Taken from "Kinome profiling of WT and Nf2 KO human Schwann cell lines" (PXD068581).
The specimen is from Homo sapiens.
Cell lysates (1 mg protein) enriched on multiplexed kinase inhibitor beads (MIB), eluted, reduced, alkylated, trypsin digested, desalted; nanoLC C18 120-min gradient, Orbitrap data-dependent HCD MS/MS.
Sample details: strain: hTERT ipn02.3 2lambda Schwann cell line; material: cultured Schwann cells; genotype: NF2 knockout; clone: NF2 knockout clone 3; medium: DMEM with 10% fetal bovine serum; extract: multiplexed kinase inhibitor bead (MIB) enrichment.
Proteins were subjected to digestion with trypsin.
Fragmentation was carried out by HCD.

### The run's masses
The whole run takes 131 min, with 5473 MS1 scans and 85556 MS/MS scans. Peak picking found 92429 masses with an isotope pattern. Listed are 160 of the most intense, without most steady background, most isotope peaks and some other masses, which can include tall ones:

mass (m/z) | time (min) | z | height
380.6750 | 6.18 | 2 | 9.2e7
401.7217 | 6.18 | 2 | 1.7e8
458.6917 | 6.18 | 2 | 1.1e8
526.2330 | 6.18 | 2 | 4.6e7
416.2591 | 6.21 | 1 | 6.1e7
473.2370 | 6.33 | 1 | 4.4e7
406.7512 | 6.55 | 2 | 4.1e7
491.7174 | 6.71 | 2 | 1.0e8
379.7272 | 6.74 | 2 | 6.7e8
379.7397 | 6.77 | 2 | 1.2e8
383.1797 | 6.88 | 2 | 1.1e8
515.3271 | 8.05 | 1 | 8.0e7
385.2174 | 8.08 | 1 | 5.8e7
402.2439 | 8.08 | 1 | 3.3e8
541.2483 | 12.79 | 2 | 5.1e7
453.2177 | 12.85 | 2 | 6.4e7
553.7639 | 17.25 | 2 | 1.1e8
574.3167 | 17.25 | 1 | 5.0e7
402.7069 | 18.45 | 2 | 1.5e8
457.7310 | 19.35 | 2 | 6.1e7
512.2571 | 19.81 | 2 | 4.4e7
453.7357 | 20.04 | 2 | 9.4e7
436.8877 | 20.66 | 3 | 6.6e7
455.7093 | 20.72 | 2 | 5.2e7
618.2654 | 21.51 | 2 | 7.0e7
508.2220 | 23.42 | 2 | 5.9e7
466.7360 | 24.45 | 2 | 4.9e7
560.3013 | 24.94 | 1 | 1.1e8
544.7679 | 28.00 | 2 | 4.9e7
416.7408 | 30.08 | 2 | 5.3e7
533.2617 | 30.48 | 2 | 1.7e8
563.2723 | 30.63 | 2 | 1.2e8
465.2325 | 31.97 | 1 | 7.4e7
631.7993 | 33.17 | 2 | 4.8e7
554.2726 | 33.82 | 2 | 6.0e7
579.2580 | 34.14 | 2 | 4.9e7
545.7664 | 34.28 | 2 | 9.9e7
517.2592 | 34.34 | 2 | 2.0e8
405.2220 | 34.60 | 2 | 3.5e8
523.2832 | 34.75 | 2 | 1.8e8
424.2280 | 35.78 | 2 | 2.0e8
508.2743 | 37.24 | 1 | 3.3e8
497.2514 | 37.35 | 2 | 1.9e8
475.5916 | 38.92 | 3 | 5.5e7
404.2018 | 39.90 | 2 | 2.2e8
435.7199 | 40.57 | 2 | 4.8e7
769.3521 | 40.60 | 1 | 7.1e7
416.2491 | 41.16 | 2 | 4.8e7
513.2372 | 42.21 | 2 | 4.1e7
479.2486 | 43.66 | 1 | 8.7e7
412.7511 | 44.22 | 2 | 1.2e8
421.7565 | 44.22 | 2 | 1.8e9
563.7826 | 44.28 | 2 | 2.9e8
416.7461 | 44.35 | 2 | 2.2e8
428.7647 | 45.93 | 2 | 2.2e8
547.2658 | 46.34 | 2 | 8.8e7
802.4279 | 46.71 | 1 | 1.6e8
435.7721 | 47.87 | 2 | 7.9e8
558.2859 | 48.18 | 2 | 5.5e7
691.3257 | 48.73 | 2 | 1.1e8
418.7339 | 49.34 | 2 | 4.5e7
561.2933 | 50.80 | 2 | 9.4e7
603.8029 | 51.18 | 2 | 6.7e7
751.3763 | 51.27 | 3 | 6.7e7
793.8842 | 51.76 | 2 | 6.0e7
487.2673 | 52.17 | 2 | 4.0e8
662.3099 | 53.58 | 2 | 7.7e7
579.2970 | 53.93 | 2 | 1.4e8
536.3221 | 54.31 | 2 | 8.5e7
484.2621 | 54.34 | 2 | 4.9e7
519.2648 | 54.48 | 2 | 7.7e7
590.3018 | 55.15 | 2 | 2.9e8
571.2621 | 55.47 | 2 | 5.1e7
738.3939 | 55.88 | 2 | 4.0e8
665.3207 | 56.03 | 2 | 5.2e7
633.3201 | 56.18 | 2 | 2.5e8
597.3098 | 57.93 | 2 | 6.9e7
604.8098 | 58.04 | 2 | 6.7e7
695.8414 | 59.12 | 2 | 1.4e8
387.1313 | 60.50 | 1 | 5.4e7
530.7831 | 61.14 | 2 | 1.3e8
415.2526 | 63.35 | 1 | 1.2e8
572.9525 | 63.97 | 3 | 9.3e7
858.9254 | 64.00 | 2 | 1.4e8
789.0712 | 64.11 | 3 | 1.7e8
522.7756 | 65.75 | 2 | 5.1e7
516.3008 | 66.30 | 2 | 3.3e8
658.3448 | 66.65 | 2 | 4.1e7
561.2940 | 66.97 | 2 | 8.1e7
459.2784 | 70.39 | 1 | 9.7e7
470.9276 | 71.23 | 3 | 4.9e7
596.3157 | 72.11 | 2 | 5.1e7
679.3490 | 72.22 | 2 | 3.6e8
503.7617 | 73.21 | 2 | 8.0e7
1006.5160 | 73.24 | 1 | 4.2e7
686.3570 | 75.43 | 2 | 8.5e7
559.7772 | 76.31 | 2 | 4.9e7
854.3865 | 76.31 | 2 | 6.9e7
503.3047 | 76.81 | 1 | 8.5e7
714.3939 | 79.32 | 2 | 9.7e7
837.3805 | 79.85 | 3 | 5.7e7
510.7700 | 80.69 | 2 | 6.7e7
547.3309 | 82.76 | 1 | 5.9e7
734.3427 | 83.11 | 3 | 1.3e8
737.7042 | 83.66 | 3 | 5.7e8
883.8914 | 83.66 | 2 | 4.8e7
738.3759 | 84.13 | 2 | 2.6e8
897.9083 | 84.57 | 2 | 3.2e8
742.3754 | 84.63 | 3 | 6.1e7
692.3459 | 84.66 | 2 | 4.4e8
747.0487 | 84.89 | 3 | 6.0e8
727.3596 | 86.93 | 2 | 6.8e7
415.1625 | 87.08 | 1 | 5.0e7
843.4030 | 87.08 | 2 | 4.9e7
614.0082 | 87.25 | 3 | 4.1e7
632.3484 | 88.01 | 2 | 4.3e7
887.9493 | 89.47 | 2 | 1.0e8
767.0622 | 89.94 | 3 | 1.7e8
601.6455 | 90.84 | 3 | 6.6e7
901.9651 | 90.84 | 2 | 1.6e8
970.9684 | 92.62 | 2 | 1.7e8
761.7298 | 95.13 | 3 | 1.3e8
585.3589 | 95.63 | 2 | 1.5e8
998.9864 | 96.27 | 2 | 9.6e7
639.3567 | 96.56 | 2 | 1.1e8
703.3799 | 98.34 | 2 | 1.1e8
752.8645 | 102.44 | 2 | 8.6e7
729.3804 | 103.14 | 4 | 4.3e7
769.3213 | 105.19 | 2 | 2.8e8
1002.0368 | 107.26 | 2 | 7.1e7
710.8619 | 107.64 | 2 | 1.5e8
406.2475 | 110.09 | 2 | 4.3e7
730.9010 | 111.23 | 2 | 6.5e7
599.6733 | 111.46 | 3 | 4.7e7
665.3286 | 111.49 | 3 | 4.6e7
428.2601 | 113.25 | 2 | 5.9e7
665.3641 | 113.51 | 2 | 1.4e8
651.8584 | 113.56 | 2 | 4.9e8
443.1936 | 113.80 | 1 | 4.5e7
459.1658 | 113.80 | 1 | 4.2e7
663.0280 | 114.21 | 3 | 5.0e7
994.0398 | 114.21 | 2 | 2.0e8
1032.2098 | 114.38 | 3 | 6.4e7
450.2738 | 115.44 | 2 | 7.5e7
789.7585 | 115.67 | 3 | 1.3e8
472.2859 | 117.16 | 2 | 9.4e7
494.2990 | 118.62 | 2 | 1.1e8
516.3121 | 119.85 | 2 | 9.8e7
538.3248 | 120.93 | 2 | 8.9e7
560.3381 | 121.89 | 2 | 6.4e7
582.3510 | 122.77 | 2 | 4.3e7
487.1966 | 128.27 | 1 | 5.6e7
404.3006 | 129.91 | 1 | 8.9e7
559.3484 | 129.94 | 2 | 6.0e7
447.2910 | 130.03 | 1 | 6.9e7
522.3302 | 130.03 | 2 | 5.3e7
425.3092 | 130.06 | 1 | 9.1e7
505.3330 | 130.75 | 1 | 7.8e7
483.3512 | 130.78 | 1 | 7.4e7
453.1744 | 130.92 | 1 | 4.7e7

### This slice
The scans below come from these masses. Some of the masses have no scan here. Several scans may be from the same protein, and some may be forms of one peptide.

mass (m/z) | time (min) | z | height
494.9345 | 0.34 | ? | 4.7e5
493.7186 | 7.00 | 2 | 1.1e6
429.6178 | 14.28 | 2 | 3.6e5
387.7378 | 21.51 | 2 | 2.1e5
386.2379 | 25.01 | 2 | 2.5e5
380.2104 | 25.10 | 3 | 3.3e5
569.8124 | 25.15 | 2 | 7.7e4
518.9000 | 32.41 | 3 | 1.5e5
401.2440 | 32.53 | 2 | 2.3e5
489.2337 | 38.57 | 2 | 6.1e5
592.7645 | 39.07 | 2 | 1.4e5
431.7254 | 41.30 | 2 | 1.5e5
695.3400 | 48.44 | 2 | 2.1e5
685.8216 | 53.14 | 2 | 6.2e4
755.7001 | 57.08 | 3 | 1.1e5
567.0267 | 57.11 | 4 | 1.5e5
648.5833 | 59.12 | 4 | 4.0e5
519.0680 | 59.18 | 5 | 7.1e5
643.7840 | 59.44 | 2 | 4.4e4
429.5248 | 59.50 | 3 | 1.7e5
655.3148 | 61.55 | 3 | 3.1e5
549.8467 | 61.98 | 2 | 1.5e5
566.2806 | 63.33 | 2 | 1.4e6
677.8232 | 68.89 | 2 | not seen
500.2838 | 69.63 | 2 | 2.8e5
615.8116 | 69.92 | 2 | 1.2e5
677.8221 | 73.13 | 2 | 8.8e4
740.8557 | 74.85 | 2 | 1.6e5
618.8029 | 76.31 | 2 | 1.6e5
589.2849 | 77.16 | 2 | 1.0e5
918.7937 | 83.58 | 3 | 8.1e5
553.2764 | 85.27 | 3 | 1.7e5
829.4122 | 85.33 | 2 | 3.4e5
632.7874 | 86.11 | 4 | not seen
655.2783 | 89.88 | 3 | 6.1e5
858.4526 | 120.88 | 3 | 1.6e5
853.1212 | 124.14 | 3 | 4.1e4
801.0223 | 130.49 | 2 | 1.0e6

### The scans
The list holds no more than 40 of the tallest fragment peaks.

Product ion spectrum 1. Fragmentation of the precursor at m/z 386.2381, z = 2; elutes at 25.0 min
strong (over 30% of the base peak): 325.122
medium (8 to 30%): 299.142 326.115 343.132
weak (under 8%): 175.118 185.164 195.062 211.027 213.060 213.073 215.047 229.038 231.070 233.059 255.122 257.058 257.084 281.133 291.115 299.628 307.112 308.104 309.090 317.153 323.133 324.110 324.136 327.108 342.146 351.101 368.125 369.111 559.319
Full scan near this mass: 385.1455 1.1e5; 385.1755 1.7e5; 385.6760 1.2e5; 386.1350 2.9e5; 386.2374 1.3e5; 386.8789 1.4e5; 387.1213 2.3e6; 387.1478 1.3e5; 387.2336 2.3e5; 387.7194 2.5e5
Annotation:
m/z 185.164: a2
m/z 559.319: y5
Proposed sequence: IVNLQGK
Posterior probability: 0.60
Close rivals: another sequence or form - 0.40
Protein: Mitogen-activated protein kinase kinase kinase kinase 5 (MAP4K5, Q9Y4K4), if the peptide is right

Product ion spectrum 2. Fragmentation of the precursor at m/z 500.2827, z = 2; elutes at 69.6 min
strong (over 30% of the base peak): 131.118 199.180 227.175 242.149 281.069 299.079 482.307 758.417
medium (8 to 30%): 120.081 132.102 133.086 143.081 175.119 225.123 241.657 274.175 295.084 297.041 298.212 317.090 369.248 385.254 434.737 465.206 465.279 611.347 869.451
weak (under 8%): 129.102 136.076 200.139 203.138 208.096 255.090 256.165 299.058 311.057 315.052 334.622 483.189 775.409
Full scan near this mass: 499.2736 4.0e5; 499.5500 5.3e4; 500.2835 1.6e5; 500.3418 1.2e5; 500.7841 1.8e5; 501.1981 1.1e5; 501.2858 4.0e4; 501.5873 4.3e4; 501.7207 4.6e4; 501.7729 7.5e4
Annotation:
m/z 120.081: Imm-F
m/z 175.119: y1
m/z 225.123: b2-NH3
m/z 241.657: y4++
m/z 242.149: b2
m/z 385.254: y3
m/z 434.737: y7-H2O++
m/z 465.279: y4-NH3
m/z 482.307: y4
m/z 611.347: y5
m/z 758.417: y6
m/z 869.451: y7-NH3
Proposed sequence: LQFEPPLR
Posterior probability: 0.99
Protein: Mitogen-activated protein kinase kinase kinase kinase 5 (MAP4K5, Q9Y4K4)

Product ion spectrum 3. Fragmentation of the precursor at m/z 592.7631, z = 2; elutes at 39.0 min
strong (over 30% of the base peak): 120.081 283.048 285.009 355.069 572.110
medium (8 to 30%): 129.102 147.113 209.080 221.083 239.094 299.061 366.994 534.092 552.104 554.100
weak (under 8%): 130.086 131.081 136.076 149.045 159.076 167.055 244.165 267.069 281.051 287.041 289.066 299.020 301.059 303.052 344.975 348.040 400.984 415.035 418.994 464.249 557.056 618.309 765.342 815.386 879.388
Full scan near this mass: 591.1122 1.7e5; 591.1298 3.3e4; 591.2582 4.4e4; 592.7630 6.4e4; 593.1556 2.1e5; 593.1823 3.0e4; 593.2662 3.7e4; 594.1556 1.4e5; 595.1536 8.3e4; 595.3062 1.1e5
Annotation:
m/z 120.081: Imm-F
m/z 129.102: y1-H2O
m/z 130.086: y1-NH3
m/z 131.081: a2
m/z 147.113: y1
m/z 159.076: b2
m/z 618.309: y5
m/z 765.342: y6
m/z 815.386: y7-CH4SO
m/z 879.388: y7
Proposed sequence: TGFNM(+15.99)DDLQK
Posterior probability: 0.99
Protein: Protein MON2 homolog (MON2, Q7Z3U7)

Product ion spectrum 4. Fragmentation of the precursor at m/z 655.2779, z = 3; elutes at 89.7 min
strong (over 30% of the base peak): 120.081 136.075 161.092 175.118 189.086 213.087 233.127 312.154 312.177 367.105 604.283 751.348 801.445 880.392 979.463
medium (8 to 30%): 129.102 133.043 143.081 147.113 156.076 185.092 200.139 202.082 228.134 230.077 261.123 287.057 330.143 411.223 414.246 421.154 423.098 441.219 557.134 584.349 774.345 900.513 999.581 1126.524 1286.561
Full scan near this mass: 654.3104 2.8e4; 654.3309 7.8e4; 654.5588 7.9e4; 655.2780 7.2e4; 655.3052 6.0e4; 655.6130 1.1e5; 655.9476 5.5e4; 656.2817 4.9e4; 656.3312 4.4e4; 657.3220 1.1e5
Annotation:
m/z 120.081: Imm-F
m/z 133.043: Imm-C(cam)
m/z 136.075: Imm-Y
m/z 161.092: a2
m/z 175.118: y1
m/z 185.092: internal DP-CO
m/z 189.086: b2
m/z 202.082: internal SN
m/z 213.087: internal DP
m/z 230.077: internal ND
m/z 233.127: internal PY-CO
m/z 261.123: internal PY
m/z 312.177: y2
m/z 421.154: internal PYC(+57.02)
m/z 441.219: y3
m/z 604.283: y4
m/z 751.348: y5
m/z 880.392: y6
m/z 979.463: y7
m/z 1126.524: y8
m/z 1286.561: y9
Proposed sequence: TSNDPYC(+57.02)FVEFYEHR
Posterior probability: 0.99
Protein: Nucleolysin TIAR (TIAL1, Q01085)

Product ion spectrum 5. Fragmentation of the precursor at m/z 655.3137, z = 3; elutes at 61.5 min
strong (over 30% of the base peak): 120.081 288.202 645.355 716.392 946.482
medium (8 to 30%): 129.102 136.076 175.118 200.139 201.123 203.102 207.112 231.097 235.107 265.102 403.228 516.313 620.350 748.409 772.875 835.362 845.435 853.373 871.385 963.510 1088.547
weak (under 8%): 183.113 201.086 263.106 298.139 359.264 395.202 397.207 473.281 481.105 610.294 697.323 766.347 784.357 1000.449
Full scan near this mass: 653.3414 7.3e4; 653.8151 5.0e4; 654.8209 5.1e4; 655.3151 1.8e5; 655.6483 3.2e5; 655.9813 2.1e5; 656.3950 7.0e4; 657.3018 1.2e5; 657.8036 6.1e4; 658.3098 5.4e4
Annotation:
m/z 120.081: Imm-F
m/z 175.118: y1
m/z 183.113: internal SI-H2O
m/z 201.086: internal EA
m/z 201.123: internal SI
m/z 203.102: internal TE-CO
m/z 207.112: internal SF-CO
m/z 231.097: internal TE
m/z 235.107: internal SF
m/z 288.202: y2
m/z 395.202: b4
m/z 403.228: y3
m/z 516.313: y4
m/z 610.294: b6
m/z 645.355: y5
m/z 697.323: b7
m/z 716.392: y6
m/z 766.347: b8-H2O
m/z 784.357: b8
m/z 845.435: y7
m/z 853.373: b9-H2O
m/z 871.385: b9
m/z 946.482: y8
m/z 1000.449: b10-H2O
Proposed sequence: GSIHSQSSSFTEAEIDIR
Posterior probability: 0.99
Protein: Protein MON2 homolog (MON2, Q7Z3U7)

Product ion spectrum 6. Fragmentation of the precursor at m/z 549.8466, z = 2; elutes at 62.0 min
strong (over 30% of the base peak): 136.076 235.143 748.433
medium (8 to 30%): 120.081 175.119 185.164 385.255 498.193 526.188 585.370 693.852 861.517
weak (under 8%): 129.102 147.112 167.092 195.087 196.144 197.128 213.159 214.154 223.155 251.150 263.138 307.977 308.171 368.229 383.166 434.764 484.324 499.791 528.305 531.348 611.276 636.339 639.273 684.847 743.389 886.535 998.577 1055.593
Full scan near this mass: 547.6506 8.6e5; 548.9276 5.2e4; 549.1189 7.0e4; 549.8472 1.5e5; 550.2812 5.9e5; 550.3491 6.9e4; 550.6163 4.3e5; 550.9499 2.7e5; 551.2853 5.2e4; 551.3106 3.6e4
Annotation:
m/z 129.102: y1-H2O
m/z 147.112: y1
m/z 185.164: a2
m/z 213.159: b2
m/z 434.764: y8-H2O++
m/z 531.348: y5
m/z 886.535: y8
Proposed sequence: IVQQVTGILK
Posterior probability: 0.90
Protein: Proton-coupled zinc antiporter SLC30A5 (SLC30A5, Q8TAD4)
Probable second peptide in the scan: YVDSEGHLYTVPIR/3 at m/z 550.28, with y1 175.119, b2 263.138, y3 385.255, y4 484.324, y5 585.370, y6 748.433, y7 861.517, y8 998.577, y9 1055.593

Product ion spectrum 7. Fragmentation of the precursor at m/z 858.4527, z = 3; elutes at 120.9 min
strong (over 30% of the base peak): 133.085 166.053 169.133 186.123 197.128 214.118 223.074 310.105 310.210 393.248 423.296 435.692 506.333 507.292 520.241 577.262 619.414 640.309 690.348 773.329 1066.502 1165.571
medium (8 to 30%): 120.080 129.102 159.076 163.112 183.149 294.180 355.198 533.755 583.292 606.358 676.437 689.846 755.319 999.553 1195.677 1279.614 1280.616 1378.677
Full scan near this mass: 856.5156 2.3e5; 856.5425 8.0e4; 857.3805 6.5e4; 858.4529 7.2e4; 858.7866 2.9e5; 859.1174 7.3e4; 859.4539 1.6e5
Annotation:
m/z 159.076: y2-CH4SO
m/z 166.053: y1
m/z 169.133: internal PV-CO
m/z 186.123: internal VN-CO
m/z 197.128: internal PV
m/z 214.118: internal VN
m/z 223.074: y2
m/z 294.180: internal PPV
m/z 310.105: y3
m/z 310.210: internal PVL
m/z 355.198: internal KPE
m/z 393.248: internal PPVV
m/z 423.296: internal PVLI
m/z 435.692: b8++
m/z 506.333: internal PVPVL
m/z 507.292: internal PPVVN
m/z 520.241: y5
m/z 533.755: b10++
m/z 577.262: y6
m/z 583.292: b11++
m/z 606.358: internal PPVVNV
m/z 619.414: internal PVPVLI
m/z 640.309: b12++
m/z 689.846: b13++
m/z 690.348: y7
m/z 755.319: b7-H2O
m/z 773.329: b7
m/z 999.553: y10
m/z 1066.502: b10
m/z 1165.571: b11
m/z 1195.677: y12
m/z 1279.614: b12
m/z 1280.616: b12 isotope
m/z 1378.677: b13
Proposed sequence: DSDKPETPPVVNVPVPVLIGPISGM(+15.99)
Posterior probability: 0.99
Protein: Protein MON2 homolog (MON2, Q7Z3U7)

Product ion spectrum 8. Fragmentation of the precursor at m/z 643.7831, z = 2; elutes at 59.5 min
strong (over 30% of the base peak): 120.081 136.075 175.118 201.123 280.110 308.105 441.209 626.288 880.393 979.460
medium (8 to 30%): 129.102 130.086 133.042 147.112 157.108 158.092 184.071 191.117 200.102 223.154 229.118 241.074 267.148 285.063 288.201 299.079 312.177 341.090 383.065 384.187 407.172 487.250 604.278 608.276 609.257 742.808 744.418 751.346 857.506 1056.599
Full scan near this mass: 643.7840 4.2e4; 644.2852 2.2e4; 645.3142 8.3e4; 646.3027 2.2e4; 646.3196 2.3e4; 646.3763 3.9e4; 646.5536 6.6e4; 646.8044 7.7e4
Compared with scan 4, this peptide measures about 677.26 Da lighter. Recurring here: scan 4's y1, y2, y4, y5, y6 and y7.
Annotation:
m/z 120.081: Imm-F
m/z 133.042: a1
m/z 136.075: Imm-Y
m/z 157.108: y1-H2O
m/z 158.092: y1-NH3
m/z 175.118: y1
m/z 201.123: internal VE-CO
m/z 229.118: internal VE
m/z 280.110: a2
m/z 308.105: b2
m/z 312.177: y2
m/z 407.172: b3
m/z 604.278: y4
m/z 751.346: y5
m/z 880.393: y6
m/z 979.460: y7
Proposed sequence: C(+57.02)FVEFYEHR
Posterior probability: 0.99
Protein: Nucleolysin TIAR (TIAL1, Q01085)

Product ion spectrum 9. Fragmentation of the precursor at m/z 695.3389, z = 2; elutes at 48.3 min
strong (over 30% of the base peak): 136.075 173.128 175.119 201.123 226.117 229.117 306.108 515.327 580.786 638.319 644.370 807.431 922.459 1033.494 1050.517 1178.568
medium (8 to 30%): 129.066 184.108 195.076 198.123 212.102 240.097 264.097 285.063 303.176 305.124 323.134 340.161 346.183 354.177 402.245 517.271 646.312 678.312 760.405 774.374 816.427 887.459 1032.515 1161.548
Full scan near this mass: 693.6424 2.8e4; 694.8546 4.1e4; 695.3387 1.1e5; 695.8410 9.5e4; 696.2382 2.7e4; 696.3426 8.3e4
Annotation:
m/z 136.075: Imm-Y
m/z 175.119: y1
m/z 184.108: a2
m/z 195.076: b2-NH3
m/z 198.123: internal PQ-CO
m/z 212.102: b2
m/z 226.117: internal PQ
m/z 303.176: y2
m/z 323.134: b3-NH3
m/z 340.161: b3
m/z 354.177: internal PQQ
m/z 402.245: y3
m/z 515.327: y4
m/z 580.786: y9-H2O++
m/z 638.319: y10++
m/z 644.370: y5
m/z 807.431: y6
m/z 922.459: y7
m/z 1032.515: y8-H2O
m/z 1033.494: y8-NH3
m/z 1050.517: y8
m/z 1161.548: y9-NH3
m/z 1178.568: y9
Proposed sequence: NPQQDYELVQR
Posterior probability: 0.99
Protein: Mitogen-activated protein kinase kinase kinase kinase 5 (MAP4K5, Q9Y4K4)

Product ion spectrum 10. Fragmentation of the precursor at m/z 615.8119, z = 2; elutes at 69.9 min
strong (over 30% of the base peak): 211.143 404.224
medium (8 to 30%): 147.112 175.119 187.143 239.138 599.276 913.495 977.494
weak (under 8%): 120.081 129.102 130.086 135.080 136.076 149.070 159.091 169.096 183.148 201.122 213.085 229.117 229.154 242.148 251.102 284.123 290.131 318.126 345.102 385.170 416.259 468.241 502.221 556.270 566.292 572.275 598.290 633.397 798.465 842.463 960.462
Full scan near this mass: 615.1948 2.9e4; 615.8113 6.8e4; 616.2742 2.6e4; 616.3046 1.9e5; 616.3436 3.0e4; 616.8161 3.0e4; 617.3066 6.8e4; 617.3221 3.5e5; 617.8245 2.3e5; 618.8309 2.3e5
Annotation:
m/z 129.102: y1-H2O
m/z 130.086: y1-NH3
m/z 147.112: y1
m/z 159.091: Imm-W
m/z 290.131: a2
m/z 318.126: b2
m/z 842.463: y8
m/z 913.495: y9
Proposed sequence: WMAPEVAAVEK
Posterior probability: 0.55
Close rivals: another sequence or form - 0.45
Protein: Mitogen-activated protein kinase kinase kinase kinase 5 (MAP4K5, Q9Y4K4), if the peptide is right

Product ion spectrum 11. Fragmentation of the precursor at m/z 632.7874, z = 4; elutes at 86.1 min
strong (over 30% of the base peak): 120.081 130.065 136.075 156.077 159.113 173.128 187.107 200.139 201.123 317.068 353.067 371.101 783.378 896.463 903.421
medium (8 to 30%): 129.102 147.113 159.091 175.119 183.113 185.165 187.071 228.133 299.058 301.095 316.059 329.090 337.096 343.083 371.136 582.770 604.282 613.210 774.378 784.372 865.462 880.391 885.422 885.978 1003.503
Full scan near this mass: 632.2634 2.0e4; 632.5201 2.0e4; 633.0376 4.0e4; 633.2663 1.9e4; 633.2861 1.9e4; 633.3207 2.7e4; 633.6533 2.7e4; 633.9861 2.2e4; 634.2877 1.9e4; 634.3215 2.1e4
Compared with scan 4, this peptide measures about 564.31 Da heavier. Shared peaks include that scan's y1, y4 and y6.
Annotation:
m/z 120.081: Imm-F
m/z 136.075: Imm-Y
m/z 159.113: a2
m/z 175.119: y1
m/z 187.107: b2
m/z 604.282: y4
m/z 880.391: y6
Proposed sequence: SVLQHTSNDPYC(+57.02)FVEFYEHR
Posterior probability: 0.55
Close rivals: another sequence or form - 0.45
Protein: a variant or close relative of Nucleolysin TIAR (TIAL1, Q01085), if the peptide is right

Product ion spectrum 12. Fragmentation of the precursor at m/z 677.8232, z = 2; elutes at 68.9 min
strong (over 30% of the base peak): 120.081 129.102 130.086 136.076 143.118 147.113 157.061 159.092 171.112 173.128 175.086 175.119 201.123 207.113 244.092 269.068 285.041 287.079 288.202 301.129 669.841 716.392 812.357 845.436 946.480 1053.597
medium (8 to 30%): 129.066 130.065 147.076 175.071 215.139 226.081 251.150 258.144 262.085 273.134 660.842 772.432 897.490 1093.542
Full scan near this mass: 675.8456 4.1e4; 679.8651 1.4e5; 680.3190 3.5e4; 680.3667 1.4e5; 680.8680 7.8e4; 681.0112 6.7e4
Against scan 5, this peptide measures about 609.29 Da lighter. Recurring here: scan 5's y1, y2, y6, y7 and y8. Moved by the same mass: scan 5's b8 to 175.071 (b2 here).
Annotation:
m/z 120.081: Imm-F
m/z 147.076: a2
m/z 157.061: b2-H2O
m/z 175.071: b2
m/z 175.119: y1
m/z 244.092: b3-H2O
m/z 288.202: y2
m/z 716.392: y6
m/z 845.436: y7
m/z 946.480: y8
m/z 1093.542: y9
Proposed sequence: SSSFTEAEIDIR
Posterior probability: 0.99
Protein: Protein MON2 homolog (MON2, Q7Z3U7)

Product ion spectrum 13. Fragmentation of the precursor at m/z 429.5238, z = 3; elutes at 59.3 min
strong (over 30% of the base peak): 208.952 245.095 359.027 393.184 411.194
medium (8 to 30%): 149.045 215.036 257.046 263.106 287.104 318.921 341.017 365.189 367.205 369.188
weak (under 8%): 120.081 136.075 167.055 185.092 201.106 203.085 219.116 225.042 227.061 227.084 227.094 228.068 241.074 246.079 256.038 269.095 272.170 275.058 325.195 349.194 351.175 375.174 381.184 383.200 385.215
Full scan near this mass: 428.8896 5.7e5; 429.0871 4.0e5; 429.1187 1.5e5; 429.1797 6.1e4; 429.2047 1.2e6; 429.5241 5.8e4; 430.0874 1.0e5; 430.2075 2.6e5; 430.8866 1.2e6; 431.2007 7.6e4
Annotation:
m/z 120.081: Imm-F
m/z 136.075: Imm-Y
Proposed sequence: C(+57.02)FVEFYEHR
Posterior probability: 0.35
Close rivals: another sequence or form - 0.65
Protein: Nucleolysin TIAR (TIAL1, Q01085), if the peptide is right

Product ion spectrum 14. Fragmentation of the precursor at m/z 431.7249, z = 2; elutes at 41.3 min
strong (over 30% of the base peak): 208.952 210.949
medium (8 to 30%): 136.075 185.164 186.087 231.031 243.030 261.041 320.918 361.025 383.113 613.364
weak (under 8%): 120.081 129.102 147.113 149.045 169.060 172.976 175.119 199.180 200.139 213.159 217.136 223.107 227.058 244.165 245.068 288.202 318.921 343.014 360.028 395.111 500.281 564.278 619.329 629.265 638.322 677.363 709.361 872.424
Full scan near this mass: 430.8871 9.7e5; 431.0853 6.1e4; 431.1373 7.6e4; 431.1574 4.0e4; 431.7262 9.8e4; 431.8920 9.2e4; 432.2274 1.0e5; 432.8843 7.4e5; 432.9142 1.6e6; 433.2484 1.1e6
Annotation:
m/z 169.060: b2-NH3
m/z 175.119: y1
m/z 186.087: b2
m/z 288.202: y2
m/z 500.281: y4-CH4SO
m/z 564.278: y4
m/z 613.364: y5-CH4SO
m/z 677.363: y5
Proposed sequence: GQIM(+15.99)EIR
Posterior probability: 0.70
Close rivals: another sequence or form - 0.30
Protein: Nucleolysin TIAR (TIAL1, Q01085) (or a close relative), if the peptide is right

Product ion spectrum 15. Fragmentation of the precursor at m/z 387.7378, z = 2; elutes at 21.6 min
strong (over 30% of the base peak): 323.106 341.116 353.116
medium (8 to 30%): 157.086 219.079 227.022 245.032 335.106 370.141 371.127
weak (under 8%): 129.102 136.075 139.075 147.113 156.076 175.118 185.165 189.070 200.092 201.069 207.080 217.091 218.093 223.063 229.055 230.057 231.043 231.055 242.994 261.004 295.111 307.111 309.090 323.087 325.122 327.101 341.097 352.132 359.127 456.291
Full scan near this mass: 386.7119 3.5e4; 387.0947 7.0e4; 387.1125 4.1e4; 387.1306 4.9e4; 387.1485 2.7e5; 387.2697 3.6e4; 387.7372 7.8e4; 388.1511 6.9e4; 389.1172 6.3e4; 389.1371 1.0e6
Annotation: no ion series assigned
Proposed sequence: no reliable match

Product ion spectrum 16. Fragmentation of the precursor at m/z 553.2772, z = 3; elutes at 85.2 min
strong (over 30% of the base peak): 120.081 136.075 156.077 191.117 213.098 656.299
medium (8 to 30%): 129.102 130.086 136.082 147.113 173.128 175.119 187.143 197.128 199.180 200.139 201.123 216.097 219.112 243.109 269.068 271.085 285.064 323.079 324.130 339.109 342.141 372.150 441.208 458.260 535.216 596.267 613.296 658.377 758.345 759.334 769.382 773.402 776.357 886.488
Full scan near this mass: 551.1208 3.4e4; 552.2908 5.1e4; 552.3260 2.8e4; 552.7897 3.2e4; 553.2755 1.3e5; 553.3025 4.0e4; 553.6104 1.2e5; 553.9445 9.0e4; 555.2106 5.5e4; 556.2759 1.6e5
Annotation:
m/z 136.075: Imm-Y
m/z 156.077: y1
m/z 173.128: internal IS-CO
m/z 201.123: internal IS
m/z 213.098: y2
m/z 216.097: internal SQ
m/z 243.109: internal NQ
m/z 324.130: y3-H2O
m/z 342.141: y3
m/z 372.150: internal NQE
m/z 441.208: y4
m/z 535.216: internal NQEY
m/z 596.267: b5-NH3
m/z 613.296: b5
m/z 656.299: y6
m/z 758.345: b6-H2O
m/z 759.334: b6-NH3
m/z 769.382: y7
m/z 776.357: b6
Proposed sequence: QINQEYLISQVEGH
Posterior probability: 0.99
Protein: EKC/KEOPS complex subunit TPRKB (TPRKB, Q9Y3C4)

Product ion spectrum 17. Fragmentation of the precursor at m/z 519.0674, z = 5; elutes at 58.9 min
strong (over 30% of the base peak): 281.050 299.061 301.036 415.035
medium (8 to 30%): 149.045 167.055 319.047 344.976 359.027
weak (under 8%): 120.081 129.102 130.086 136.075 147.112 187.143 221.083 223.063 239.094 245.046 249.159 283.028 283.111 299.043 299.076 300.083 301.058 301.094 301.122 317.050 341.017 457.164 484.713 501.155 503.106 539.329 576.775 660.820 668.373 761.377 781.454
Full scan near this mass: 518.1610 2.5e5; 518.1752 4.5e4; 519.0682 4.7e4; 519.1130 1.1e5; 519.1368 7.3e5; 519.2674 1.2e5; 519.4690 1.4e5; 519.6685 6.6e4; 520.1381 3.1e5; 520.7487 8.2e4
Annotation:
m/z 120.081: Imm-F
m/z 129.102: y1-H2O
m/z 130.086: y1-NH3
m/z 147.112: y1
m/z 484.713: b9++
m/z 539.329: y5
m/z 576.775: b11++
m/z 660.820: b13-H2O++
m/z 668.373: y6
m/z 781.454: y7
Proposed sequence: FSTHESAAHAIVSVNGTTIEGHVVK
Posterior probability: 0.90
Protein: Nucleolysin TIAR (TIAL1, Q01085)

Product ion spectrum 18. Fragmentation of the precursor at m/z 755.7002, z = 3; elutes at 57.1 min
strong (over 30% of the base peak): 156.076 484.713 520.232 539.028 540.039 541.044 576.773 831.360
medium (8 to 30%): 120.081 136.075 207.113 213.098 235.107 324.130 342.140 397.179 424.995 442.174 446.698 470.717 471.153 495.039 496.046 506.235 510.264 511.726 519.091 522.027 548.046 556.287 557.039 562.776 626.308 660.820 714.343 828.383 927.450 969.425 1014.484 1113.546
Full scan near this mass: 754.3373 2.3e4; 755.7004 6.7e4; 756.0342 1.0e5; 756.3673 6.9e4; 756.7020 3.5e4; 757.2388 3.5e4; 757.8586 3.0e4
Annotation:
m/z 120.081: Imm-F
m/z 156.076: y1
m/z 207.113: a2
m/z 213.098: y2
m/z 235.107: b2
m/z 324.130: y3-H2O
m/z 342.140: y3
m/z 484.713: b9++
m/z 520.232: b10++
m/z 576.773: b11++
m/z 626.308: b12++
m/z 660.820: b13-H2O++
m/z 714.343: y7
m/z 828.383: y8
m/z 831.360: b8
m/z 927.450: y9
m/z 1014.484: y10
m/z 1113.546: y11
Proposed sequence: FSTHESAAHAIVSVNGTTIEGH
Posterior probability: 0.99
Protein: Nucleolysin TIAR (TIAL1, Q01085)

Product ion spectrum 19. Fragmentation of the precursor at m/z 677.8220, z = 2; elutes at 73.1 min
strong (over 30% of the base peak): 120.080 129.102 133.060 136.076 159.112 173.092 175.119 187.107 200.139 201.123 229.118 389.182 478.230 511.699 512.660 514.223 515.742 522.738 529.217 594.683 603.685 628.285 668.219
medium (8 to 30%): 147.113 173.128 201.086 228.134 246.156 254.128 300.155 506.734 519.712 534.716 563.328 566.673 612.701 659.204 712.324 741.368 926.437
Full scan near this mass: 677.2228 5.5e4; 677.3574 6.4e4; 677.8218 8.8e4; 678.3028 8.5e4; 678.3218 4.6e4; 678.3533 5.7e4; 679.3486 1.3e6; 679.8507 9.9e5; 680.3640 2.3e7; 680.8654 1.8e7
Annotation:
m/z 201.123: a2
m/z 229.118: b2
m/z 300.155: b3
m/z 529.217: y5
m/z 628.285: y6
m/z 741.368: y7
Proposed sequence: LDAENAIVHMGGQ
Posterior probability: 0.99
Protein: Nucleolysin TIAR (TIAL1, Q01085)

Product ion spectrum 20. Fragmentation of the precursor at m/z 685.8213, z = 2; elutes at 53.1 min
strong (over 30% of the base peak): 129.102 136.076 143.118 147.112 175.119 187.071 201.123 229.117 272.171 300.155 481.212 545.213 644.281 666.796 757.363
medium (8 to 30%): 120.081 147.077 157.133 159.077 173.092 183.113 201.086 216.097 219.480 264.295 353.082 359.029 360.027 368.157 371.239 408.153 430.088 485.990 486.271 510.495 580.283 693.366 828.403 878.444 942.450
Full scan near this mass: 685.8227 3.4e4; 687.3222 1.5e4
Compared with scan 19, this peptide measures about 16.00 Da heavier. Recurring here: scan 19's b2 and b3. Shifted by that mass: that scan's y5 to 545.213, y6 to 644.281, y7 to 757.363.
Annotation:
m/z 147.077: y1
m/z 187.071: y2-NH3
m/z 201.123: a2
m/z 229.117: b2
m/z 300.155: b3
m/z 408.153: y4
m/z 481.212: y5-CH4SO
m/z 545.213: y5
m/z 580.283: y6-CH4SO
m/z 644.281: y6
m/z 693.366: y7-CH4SO
m/z 757.363: y7
m/z 828.403: y8
m/z 878.444: y9-CH4SO
m/z 942.450: y9
Proposed sequence: LDAENAIVHM(+15.99)GGQ
Posterior probability: 0.99
Protein: Nucleolysin TIAR (TIAL1, Q01085)

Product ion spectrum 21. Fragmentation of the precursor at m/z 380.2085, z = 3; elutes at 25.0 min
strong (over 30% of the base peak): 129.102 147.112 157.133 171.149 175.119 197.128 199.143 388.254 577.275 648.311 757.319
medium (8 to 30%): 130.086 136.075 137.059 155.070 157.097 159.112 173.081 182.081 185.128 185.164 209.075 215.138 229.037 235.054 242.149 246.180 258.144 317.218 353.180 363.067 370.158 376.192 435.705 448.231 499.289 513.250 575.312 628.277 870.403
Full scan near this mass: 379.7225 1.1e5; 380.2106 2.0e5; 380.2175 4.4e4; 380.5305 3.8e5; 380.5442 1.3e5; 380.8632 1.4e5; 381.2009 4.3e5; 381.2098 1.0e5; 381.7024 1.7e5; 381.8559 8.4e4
Annotation:
m/z 129.102: y1-H2O
m/z 130.086: y1-NH3
m/z 147.112: y1
m/z 159.112: y3++
m/z 246.180: y2
m/z 317.218: y3
m/z 376.192: b7++
m/z 388.254: y4
Proposed sequence: NVHTGELAAVK
Posterior probability: 0.90
Protein: Mitogen-activated protein kinase kinase kinase kinase 5 (MAP4K5, Q9Y4K4)
Probable second peptide in the scan: LGVIEDHSNR/3 at m/z 380.53, with y1 175.119, y4 513.250, y5 628.277, y6 757.319, y7 870.403

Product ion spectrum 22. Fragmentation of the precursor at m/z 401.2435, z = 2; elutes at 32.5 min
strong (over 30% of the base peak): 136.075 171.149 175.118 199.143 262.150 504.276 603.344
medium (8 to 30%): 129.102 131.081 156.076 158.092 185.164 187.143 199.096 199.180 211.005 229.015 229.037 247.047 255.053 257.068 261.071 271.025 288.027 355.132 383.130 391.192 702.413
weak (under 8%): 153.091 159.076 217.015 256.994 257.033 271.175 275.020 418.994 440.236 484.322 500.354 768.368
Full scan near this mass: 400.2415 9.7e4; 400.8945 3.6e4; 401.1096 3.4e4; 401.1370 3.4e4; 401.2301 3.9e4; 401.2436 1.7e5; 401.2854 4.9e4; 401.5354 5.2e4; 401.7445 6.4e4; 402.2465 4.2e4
Annotation:
m/z 158.092: y1-NH3
m/z 171.149: a2
m/z 175.118: y1
m/z 199.143: b2
m/z 262.150: y2
m/z 391.192: y3
m/z 504.276: y4
m/z 603.344: y5
m/z 702.413: y6
Proposed sequence: VVVLESR
Posterior probability: 0.99
Protein: Mitogen-activated protein kinase kinase kinase kinase 5 (MAP4K5, Q9Y4K4) (or a close relative)

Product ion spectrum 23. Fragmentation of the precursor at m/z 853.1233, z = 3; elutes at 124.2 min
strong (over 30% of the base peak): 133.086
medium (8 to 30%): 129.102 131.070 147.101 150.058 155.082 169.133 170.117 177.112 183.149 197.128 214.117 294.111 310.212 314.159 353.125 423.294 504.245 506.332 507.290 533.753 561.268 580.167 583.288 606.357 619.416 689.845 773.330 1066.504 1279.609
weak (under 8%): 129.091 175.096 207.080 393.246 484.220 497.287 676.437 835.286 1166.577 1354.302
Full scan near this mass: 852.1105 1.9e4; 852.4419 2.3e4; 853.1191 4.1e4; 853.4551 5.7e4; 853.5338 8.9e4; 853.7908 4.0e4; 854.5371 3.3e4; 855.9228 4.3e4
Against scan 7, the neutral mass is about 15.99 Da lighter. Shared peaks include scan 7's b7, b10, b10++, b11++, b12 and b13++. Moved by the same mass: that scan's y2 to 207.080, y3 to 294.111, y5 to 504.245, y6 to 561.268.
Annotation:
m/z 150.058: y1
m/z 207.080: y2
m/z 294.111: y3
m/z 310.212: internal PVL
m/z 393.246: internal PPVV
m/z 423.294: internal PVLI
m/z 484.220: b9++
m/z 504.245: y5
m/z 506.332: internal PVPVL
m/z 507.290: internal PPVVN
m/z 533.753: b10++
m/z 561.268: y6
m/z 583.288: b11++
m/z 606.357: internal PPVVNV
m/z 619.416: internal PVPVLI
m/z 689.845: b13++
m/z 773.330: b7
m/z 1066.504: b10
m/z 1279.609: b12
Proposed sequence: DSDKPETPPVVNVPVPVLIGPISGM
Posterior probability: 0.90
Protein: Protein MON2 homolog (MON2, Q7Z3U7)

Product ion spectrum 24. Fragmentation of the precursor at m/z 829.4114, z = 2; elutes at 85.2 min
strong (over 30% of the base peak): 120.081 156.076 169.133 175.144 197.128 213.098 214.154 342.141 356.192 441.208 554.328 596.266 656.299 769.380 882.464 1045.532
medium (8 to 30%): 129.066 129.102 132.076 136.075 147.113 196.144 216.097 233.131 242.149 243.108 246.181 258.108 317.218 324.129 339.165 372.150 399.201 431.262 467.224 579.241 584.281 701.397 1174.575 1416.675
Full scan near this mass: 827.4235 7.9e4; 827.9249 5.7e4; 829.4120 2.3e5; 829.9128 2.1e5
The same neutral mass as scan 16, at another charge and at about the same time. The peaks in common include that scan's y1, y2, y3, y4, y6 and y7.
Annotation:
m/z 136.075: Imm-Y
m/z 156.076: y1
m/z 213.098: y2
m/z 214.154: a2
m/z 216.097: internal SQ
m/z 242.149: b2
m/z 243.108: internal NQ
m/z 258.108: internal QE
m/z 324.129: y3-H2O
m/z 339.165: b3-NH3
m/z 342.141: y3
m/z 356.192: b3
m/z 372.150: internal NQE
m/z 441.208: y4
m/z 467.224: b4-NH3
m/z 596.266: b5-NH3
m/z 656.299: y6
m/z 769.380: y7
m/z 882.464: y8
m/z 1045.532: y9
m/z 1174.575: y10
m/z 1416.675: y12
Proposed sequence: QINQEYLISQVEGH
Posterior probability: 0.99
Protein: EKC/KEOPS complex subunit TPRKB (TPRKB, Q9Y3C4)

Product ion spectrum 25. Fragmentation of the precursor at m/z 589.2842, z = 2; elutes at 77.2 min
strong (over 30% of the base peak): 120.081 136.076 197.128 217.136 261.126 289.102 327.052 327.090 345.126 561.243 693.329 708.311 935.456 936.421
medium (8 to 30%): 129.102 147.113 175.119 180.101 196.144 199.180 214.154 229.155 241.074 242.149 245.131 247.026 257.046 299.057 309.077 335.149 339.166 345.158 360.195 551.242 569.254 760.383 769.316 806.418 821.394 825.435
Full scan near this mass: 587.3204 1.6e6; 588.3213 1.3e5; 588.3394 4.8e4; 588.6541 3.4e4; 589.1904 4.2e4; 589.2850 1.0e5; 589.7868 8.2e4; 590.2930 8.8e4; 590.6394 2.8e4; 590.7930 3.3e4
Annotation:
m/z 120.081: Imm-F
m/z 175.119: y1
m/z 214.154: a2
m/z 242.149: b2
m/z 335.149: y2
m/z 339.166: b3-H2O
m/z 561.243: y4
m/z 708.311: y5
m/z 821.394: y6
m/z 936.421: y7
Proposed sequence: QLDLFPEC(+57.02)R
Posterior probability: 0.99
Protein: EKC/KEOPS complex subunit TPRKB (TPRKB, Q9Y3C4)

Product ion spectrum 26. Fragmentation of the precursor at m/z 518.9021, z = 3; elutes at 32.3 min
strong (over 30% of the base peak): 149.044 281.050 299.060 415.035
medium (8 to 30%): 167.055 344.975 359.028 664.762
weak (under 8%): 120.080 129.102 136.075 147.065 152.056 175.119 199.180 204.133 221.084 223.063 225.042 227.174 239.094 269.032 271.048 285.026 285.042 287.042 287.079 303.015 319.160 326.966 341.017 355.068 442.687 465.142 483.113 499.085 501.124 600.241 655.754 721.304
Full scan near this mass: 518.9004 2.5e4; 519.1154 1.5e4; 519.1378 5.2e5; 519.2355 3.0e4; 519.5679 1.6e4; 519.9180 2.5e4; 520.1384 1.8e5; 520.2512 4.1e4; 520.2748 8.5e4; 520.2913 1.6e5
Annotation: no ion series assigned
Proposed sequence: unassigned

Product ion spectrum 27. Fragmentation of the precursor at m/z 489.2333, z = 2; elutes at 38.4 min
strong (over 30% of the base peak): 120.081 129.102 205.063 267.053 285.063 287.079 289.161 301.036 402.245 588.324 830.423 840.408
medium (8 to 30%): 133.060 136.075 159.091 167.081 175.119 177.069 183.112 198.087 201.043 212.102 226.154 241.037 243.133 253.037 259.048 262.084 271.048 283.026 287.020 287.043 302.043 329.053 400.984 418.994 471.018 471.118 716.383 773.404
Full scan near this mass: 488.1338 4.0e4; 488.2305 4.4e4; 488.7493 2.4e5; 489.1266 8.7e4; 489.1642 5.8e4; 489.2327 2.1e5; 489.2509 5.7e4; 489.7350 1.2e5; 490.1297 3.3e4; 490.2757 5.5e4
Annotation:
m/z 159.091: Imm-W
m/z 175.119: y1
m/z 177.069: a2
m/z 198.087: b3-CH4SO
m/z 205.063: b2
m/z 262.084: b3
m/z 289.161: y3
m/z 402.245: y4
m/z 588.324: y5
m/z 716.383: y6
m/z 773.404: y7
m/z 830.423: y8
Proposed sequence: M(+15.99)GGQWLGGR
Posterior probability: 0.99
Protein: Nucleolysin TIAR (TIAL1, Q01085) (or a close relative)

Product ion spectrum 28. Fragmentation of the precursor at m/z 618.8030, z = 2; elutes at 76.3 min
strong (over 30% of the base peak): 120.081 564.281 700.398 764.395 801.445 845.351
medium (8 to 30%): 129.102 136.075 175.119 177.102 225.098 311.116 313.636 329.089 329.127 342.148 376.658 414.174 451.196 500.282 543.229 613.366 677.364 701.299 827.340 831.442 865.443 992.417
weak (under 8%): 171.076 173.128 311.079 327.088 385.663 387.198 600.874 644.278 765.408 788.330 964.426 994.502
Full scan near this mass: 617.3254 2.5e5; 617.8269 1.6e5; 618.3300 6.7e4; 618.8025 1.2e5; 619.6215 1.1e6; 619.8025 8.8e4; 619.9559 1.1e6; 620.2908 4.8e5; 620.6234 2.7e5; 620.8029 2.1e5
Annotation:
m/z 120.081: Imm-F
m/z 129.102: y1-H2O
m/z 225.098: b2
m/z 564.281: y5
m/z 677.364: y6
m/z 764.395: y7
m/z 865.443: y8
m/z 994.502: y9-H2O
Proposed sequence: HSFTSLTMANK
Posterior probability: 0.99
Protein: E3 ubiquitin-protein ligase SH3RF1 (SH3RF1, Q7Z6J0)

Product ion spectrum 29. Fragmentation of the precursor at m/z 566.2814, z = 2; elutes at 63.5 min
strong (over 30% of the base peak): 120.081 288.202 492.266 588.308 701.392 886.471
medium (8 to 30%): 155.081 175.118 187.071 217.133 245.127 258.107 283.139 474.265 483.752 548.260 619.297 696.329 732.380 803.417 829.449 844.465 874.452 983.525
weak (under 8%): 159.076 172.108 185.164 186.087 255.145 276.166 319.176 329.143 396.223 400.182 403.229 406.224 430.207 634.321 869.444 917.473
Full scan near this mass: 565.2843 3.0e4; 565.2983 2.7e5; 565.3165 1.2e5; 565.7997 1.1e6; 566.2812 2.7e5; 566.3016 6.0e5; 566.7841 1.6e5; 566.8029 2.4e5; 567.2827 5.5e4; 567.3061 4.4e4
Annotation:
m/z 159.076: a2
m/z 175.118: y1
m/z 187.071: b2
m/z 258.107: b3
m/z 329.143: b4
m/z 400.182: b5
m/z 548.260: y5
m/z 619.297: y6
m/z 732.380: y7
m/z 803.417: y8
m/z 874.452: y9
Proposed sequence: DAAAALAAMNGR
Posterior probability: 0.99
Protein: Nucleolysin TIAR (TIAL1, Q01085)
Probable second peptide in the scan: FPGQLNADLR/2 at m/z 565.80, with b2 245.127, y2 288.202, y3 403.229, b4 430.207, y4 474.265, y5 588.308, y6 701.392, y7 829.449, y8 886.471, y9 983.525

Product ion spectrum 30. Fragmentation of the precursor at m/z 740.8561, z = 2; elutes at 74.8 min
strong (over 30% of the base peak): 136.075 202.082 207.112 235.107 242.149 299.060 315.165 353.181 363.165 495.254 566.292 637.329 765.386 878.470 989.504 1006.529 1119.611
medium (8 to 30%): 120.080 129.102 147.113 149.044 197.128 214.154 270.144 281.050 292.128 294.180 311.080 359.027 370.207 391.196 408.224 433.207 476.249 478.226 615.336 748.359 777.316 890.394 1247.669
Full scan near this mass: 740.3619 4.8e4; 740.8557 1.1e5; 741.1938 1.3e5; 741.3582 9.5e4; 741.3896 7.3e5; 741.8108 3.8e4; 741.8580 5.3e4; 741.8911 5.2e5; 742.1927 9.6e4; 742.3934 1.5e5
Annotation:
m/z 136.075: Imm-Y
m/z 202.082: b2
m/z 242.149: internal LAG
m/z 315.165: b3
m/z 391.196: internal NLY
m/z 476.249: b9-H2O++
m/z 478.226: b4
m/z 777.316: y7
m/z 890.394: y8
Proposed sequence: SNLYILAGHENSY
Posterior probability: 0.85
Close rivals: another sequence or form - 0.15
Protein: Mitogen-activated protein kinase kinase kinase kinase 5 (MAP4K5, Q9Y4K4) (or a close relative)

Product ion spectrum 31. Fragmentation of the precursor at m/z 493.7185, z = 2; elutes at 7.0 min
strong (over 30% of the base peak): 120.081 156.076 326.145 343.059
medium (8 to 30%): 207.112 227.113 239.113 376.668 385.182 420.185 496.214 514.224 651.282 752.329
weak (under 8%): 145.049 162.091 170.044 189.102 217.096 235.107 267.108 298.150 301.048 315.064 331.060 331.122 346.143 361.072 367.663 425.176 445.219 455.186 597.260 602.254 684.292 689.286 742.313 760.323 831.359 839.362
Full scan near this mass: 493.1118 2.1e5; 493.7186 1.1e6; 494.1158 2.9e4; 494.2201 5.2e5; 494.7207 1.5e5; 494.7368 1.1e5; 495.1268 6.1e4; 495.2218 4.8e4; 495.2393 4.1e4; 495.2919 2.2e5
Against scan 18, this peptide measures about 1278.66 Da lighter. Shared peaks include that scan's b2, b8 and y1.
Annotation:
m/z 120.081: Imm-F
m/z 156.076: y1
m/z 207.112: a2
m/z 217.096: b2-H2O
m/z 227.113: y2
m/z 235.107: b2
m/z 239.113: internal TH
m/z 267.108: internal HE
m/z 298.150: y3
m/z 326.145: y6++
m/z 367.663: y7-H2O++
m/z 376.668: y7++
m/z 385.182: y4
m/z 420.185: y8++
m/z 425.176: internal HESA
m/z 455.186: internal STHE
m/z 496.214: y5-H2O
m/z 514.224: y5
m/z 602.254: b5
m/z 651.282: y6
m/z 689.286: b6
m/z 742.313: b7-H2O
m/z 752.329: y7
m/z 760.323: b7
m/z 831.359: b8
m/z 839.362: y8
Proposed sequence: FSTHESAAH
Posterior probability: 0.99
Protein: Nucleolysin TIAR (TIAL1, Q01085)

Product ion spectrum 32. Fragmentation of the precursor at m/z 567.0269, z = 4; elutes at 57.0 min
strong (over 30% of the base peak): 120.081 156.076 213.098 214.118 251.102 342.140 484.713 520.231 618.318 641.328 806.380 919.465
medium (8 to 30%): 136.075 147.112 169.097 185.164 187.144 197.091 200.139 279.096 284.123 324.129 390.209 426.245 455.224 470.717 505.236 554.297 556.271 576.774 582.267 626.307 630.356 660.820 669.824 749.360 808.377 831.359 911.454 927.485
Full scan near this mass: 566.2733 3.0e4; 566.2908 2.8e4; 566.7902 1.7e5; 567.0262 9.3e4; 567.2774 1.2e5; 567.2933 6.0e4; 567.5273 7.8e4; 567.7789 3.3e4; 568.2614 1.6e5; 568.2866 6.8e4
The same neutral mass as scan 18, at another charge and at about the same time. The peaks in common include scan 18's b8, b9++, b10++, b11++, b12++, y1, y2 and y3.
Annotation:
m/z 120.081: Imm-F
m/z 156.076: y1
m/z 213.098: y2
m/z 324.129: y3-H2O
m/z 342.140: y3
m/z 455.224: y4
m/z 484.713: b9++
m/z 520.231: b10++
m/z 556.271: y5
m/z 576.774: b11++
m/z 626.307: b12++
m/z 660.820: b13-H2O++
m/z 669.824: b13++
m/z 831.359: b8
Proposed sequence: FSTHESAAHAIVSVNGTTIEGH
Posterior probability: 0.99
Protein: Nucleolysin TIAR (TIAL1, Q01085)

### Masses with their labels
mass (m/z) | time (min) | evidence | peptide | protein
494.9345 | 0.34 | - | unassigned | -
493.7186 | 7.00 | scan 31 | FSTHESAAH | TIAL1
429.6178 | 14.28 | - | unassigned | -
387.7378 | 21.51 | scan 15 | unassigned | -
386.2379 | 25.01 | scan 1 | IVNLQGK (uncertain) | MAP4K5, if the peptide is right
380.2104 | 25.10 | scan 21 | NVHTGELAAVK | MAP4K5
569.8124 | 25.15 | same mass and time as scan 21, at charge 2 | NVHTGELAAVK | MAP4K5
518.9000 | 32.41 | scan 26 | unassigned | -
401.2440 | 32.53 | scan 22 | VVVLESR | MAP4K5 (or a close relative)
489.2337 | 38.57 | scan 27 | M(+15.99)GGQWLGGR | TIAL1 (or a close relative)
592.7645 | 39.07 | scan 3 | TGFNM(+15.99)DDLQK | MON2
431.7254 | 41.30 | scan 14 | GQIM(+15.99)EIR (uncertain) | TIAL1 (or a close relative), if the peptide is right
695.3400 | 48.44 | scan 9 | NPQQDYELVQR | MAP4K5
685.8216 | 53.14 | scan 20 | LDAENAIVHM(+15.99)GGQ | TIAL1
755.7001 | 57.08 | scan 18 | FSTHESAAHAIVSVNGTTIEGH | TIAL1
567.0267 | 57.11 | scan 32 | FSTHESAAHAIVSVNGTTIEGH | TIAL1
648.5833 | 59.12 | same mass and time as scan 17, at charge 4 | FSTHESAAHAIVSVNGTTIEGHVVK | TIAL1
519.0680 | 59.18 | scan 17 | FSTHESAAHAIVSVNGTTIEGHVVK | TIAL1
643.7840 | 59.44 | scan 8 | C(+57.02)FVEFYEHR | TIAL1
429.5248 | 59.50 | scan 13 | C(+57.02)FVEFYEHR (only a guess) | TIAL1, if the peptide is right
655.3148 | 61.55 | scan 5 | GSIHSQSSSFTEAEIDIR | MON2
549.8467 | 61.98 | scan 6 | IVQQVTGILK | SLC30A5
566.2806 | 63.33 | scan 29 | DAAAALAAMNGR | TIAL1
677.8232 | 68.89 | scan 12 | SSSFTEAEIDIR | MON2
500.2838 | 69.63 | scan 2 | LQFEPPLR | MAP4K5
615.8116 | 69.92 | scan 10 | WMAPEVAAVEK (uncertain) | MAP4K5, if the peptide is right
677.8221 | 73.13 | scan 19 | LDAENAIVHMGGQ | TIAL1
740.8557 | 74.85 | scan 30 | SNLYILAGHENSY | MAP4K5 (or a close relative)
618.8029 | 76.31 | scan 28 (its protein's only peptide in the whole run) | HSFTSLTMANK | SH3RF1 (rests on one peptide)
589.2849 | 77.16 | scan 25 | QLDLFPEC(+57.02)R | TPRKB
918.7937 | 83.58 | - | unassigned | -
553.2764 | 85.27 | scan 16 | QINQEYLISQVEGH | TPRKB
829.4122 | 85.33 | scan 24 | QINQEYLISQVEGH | TPRKB
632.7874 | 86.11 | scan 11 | SVLQHTSNDPYC(+57.02)FVEFYEHR (uncertain) | a variant or close relative of TIAL1, if the peptide is right
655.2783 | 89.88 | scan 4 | TSNDPYC(+57.02)FVEFYEHR | TIAL1
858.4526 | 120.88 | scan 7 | DSDKPETPPVVNVPVPVLIGPISGM(+15.99) | MON2
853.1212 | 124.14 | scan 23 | DSDKPETPPVVNVPVPVLIGPISGM | MON2
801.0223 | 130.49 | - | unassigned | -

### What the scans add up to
- Scans 2, 9, 21, 22 and 30: 5 peptides of Mitogen-activated protein kinase kinase kinase kinase 5 (MAP4K5, Q9Y4K4). These scans cover residues 15-25, 39-49, 342-349, 819-825 and 834-846 of its 846 residues. 2 of the peptides could also come from a close relative. Scans 1 and 10 may belong here too.
- Scans 3, 5, 7, 12 and 23: 4 peptides of Protein MON2 homolog (MON2, Q7Z3U7). These scans cover residues 1181-1205, 1289-1298 and 1556-1573 of its 1717 residues.
- Scans 4, 8, 17, 18, 19, 20, 27, 29, 31 and 32: 8 peptides of Nucleolysin TIAR (TIAL1, Q01085). These scans cover residues 45-71, 149-166 and 247-271 of its 375 residues. 1 of the peptides could also come from a close relative. Scans 11, 13 and 14 may belong here too.
- Scans 16, 24 and 25: 2 peptides of EKC/KEOPS complex subunit TPRKB (TPRKB, Q9Y3C4). These scans cover residues 6-14 and 116-129 of its 175 residues.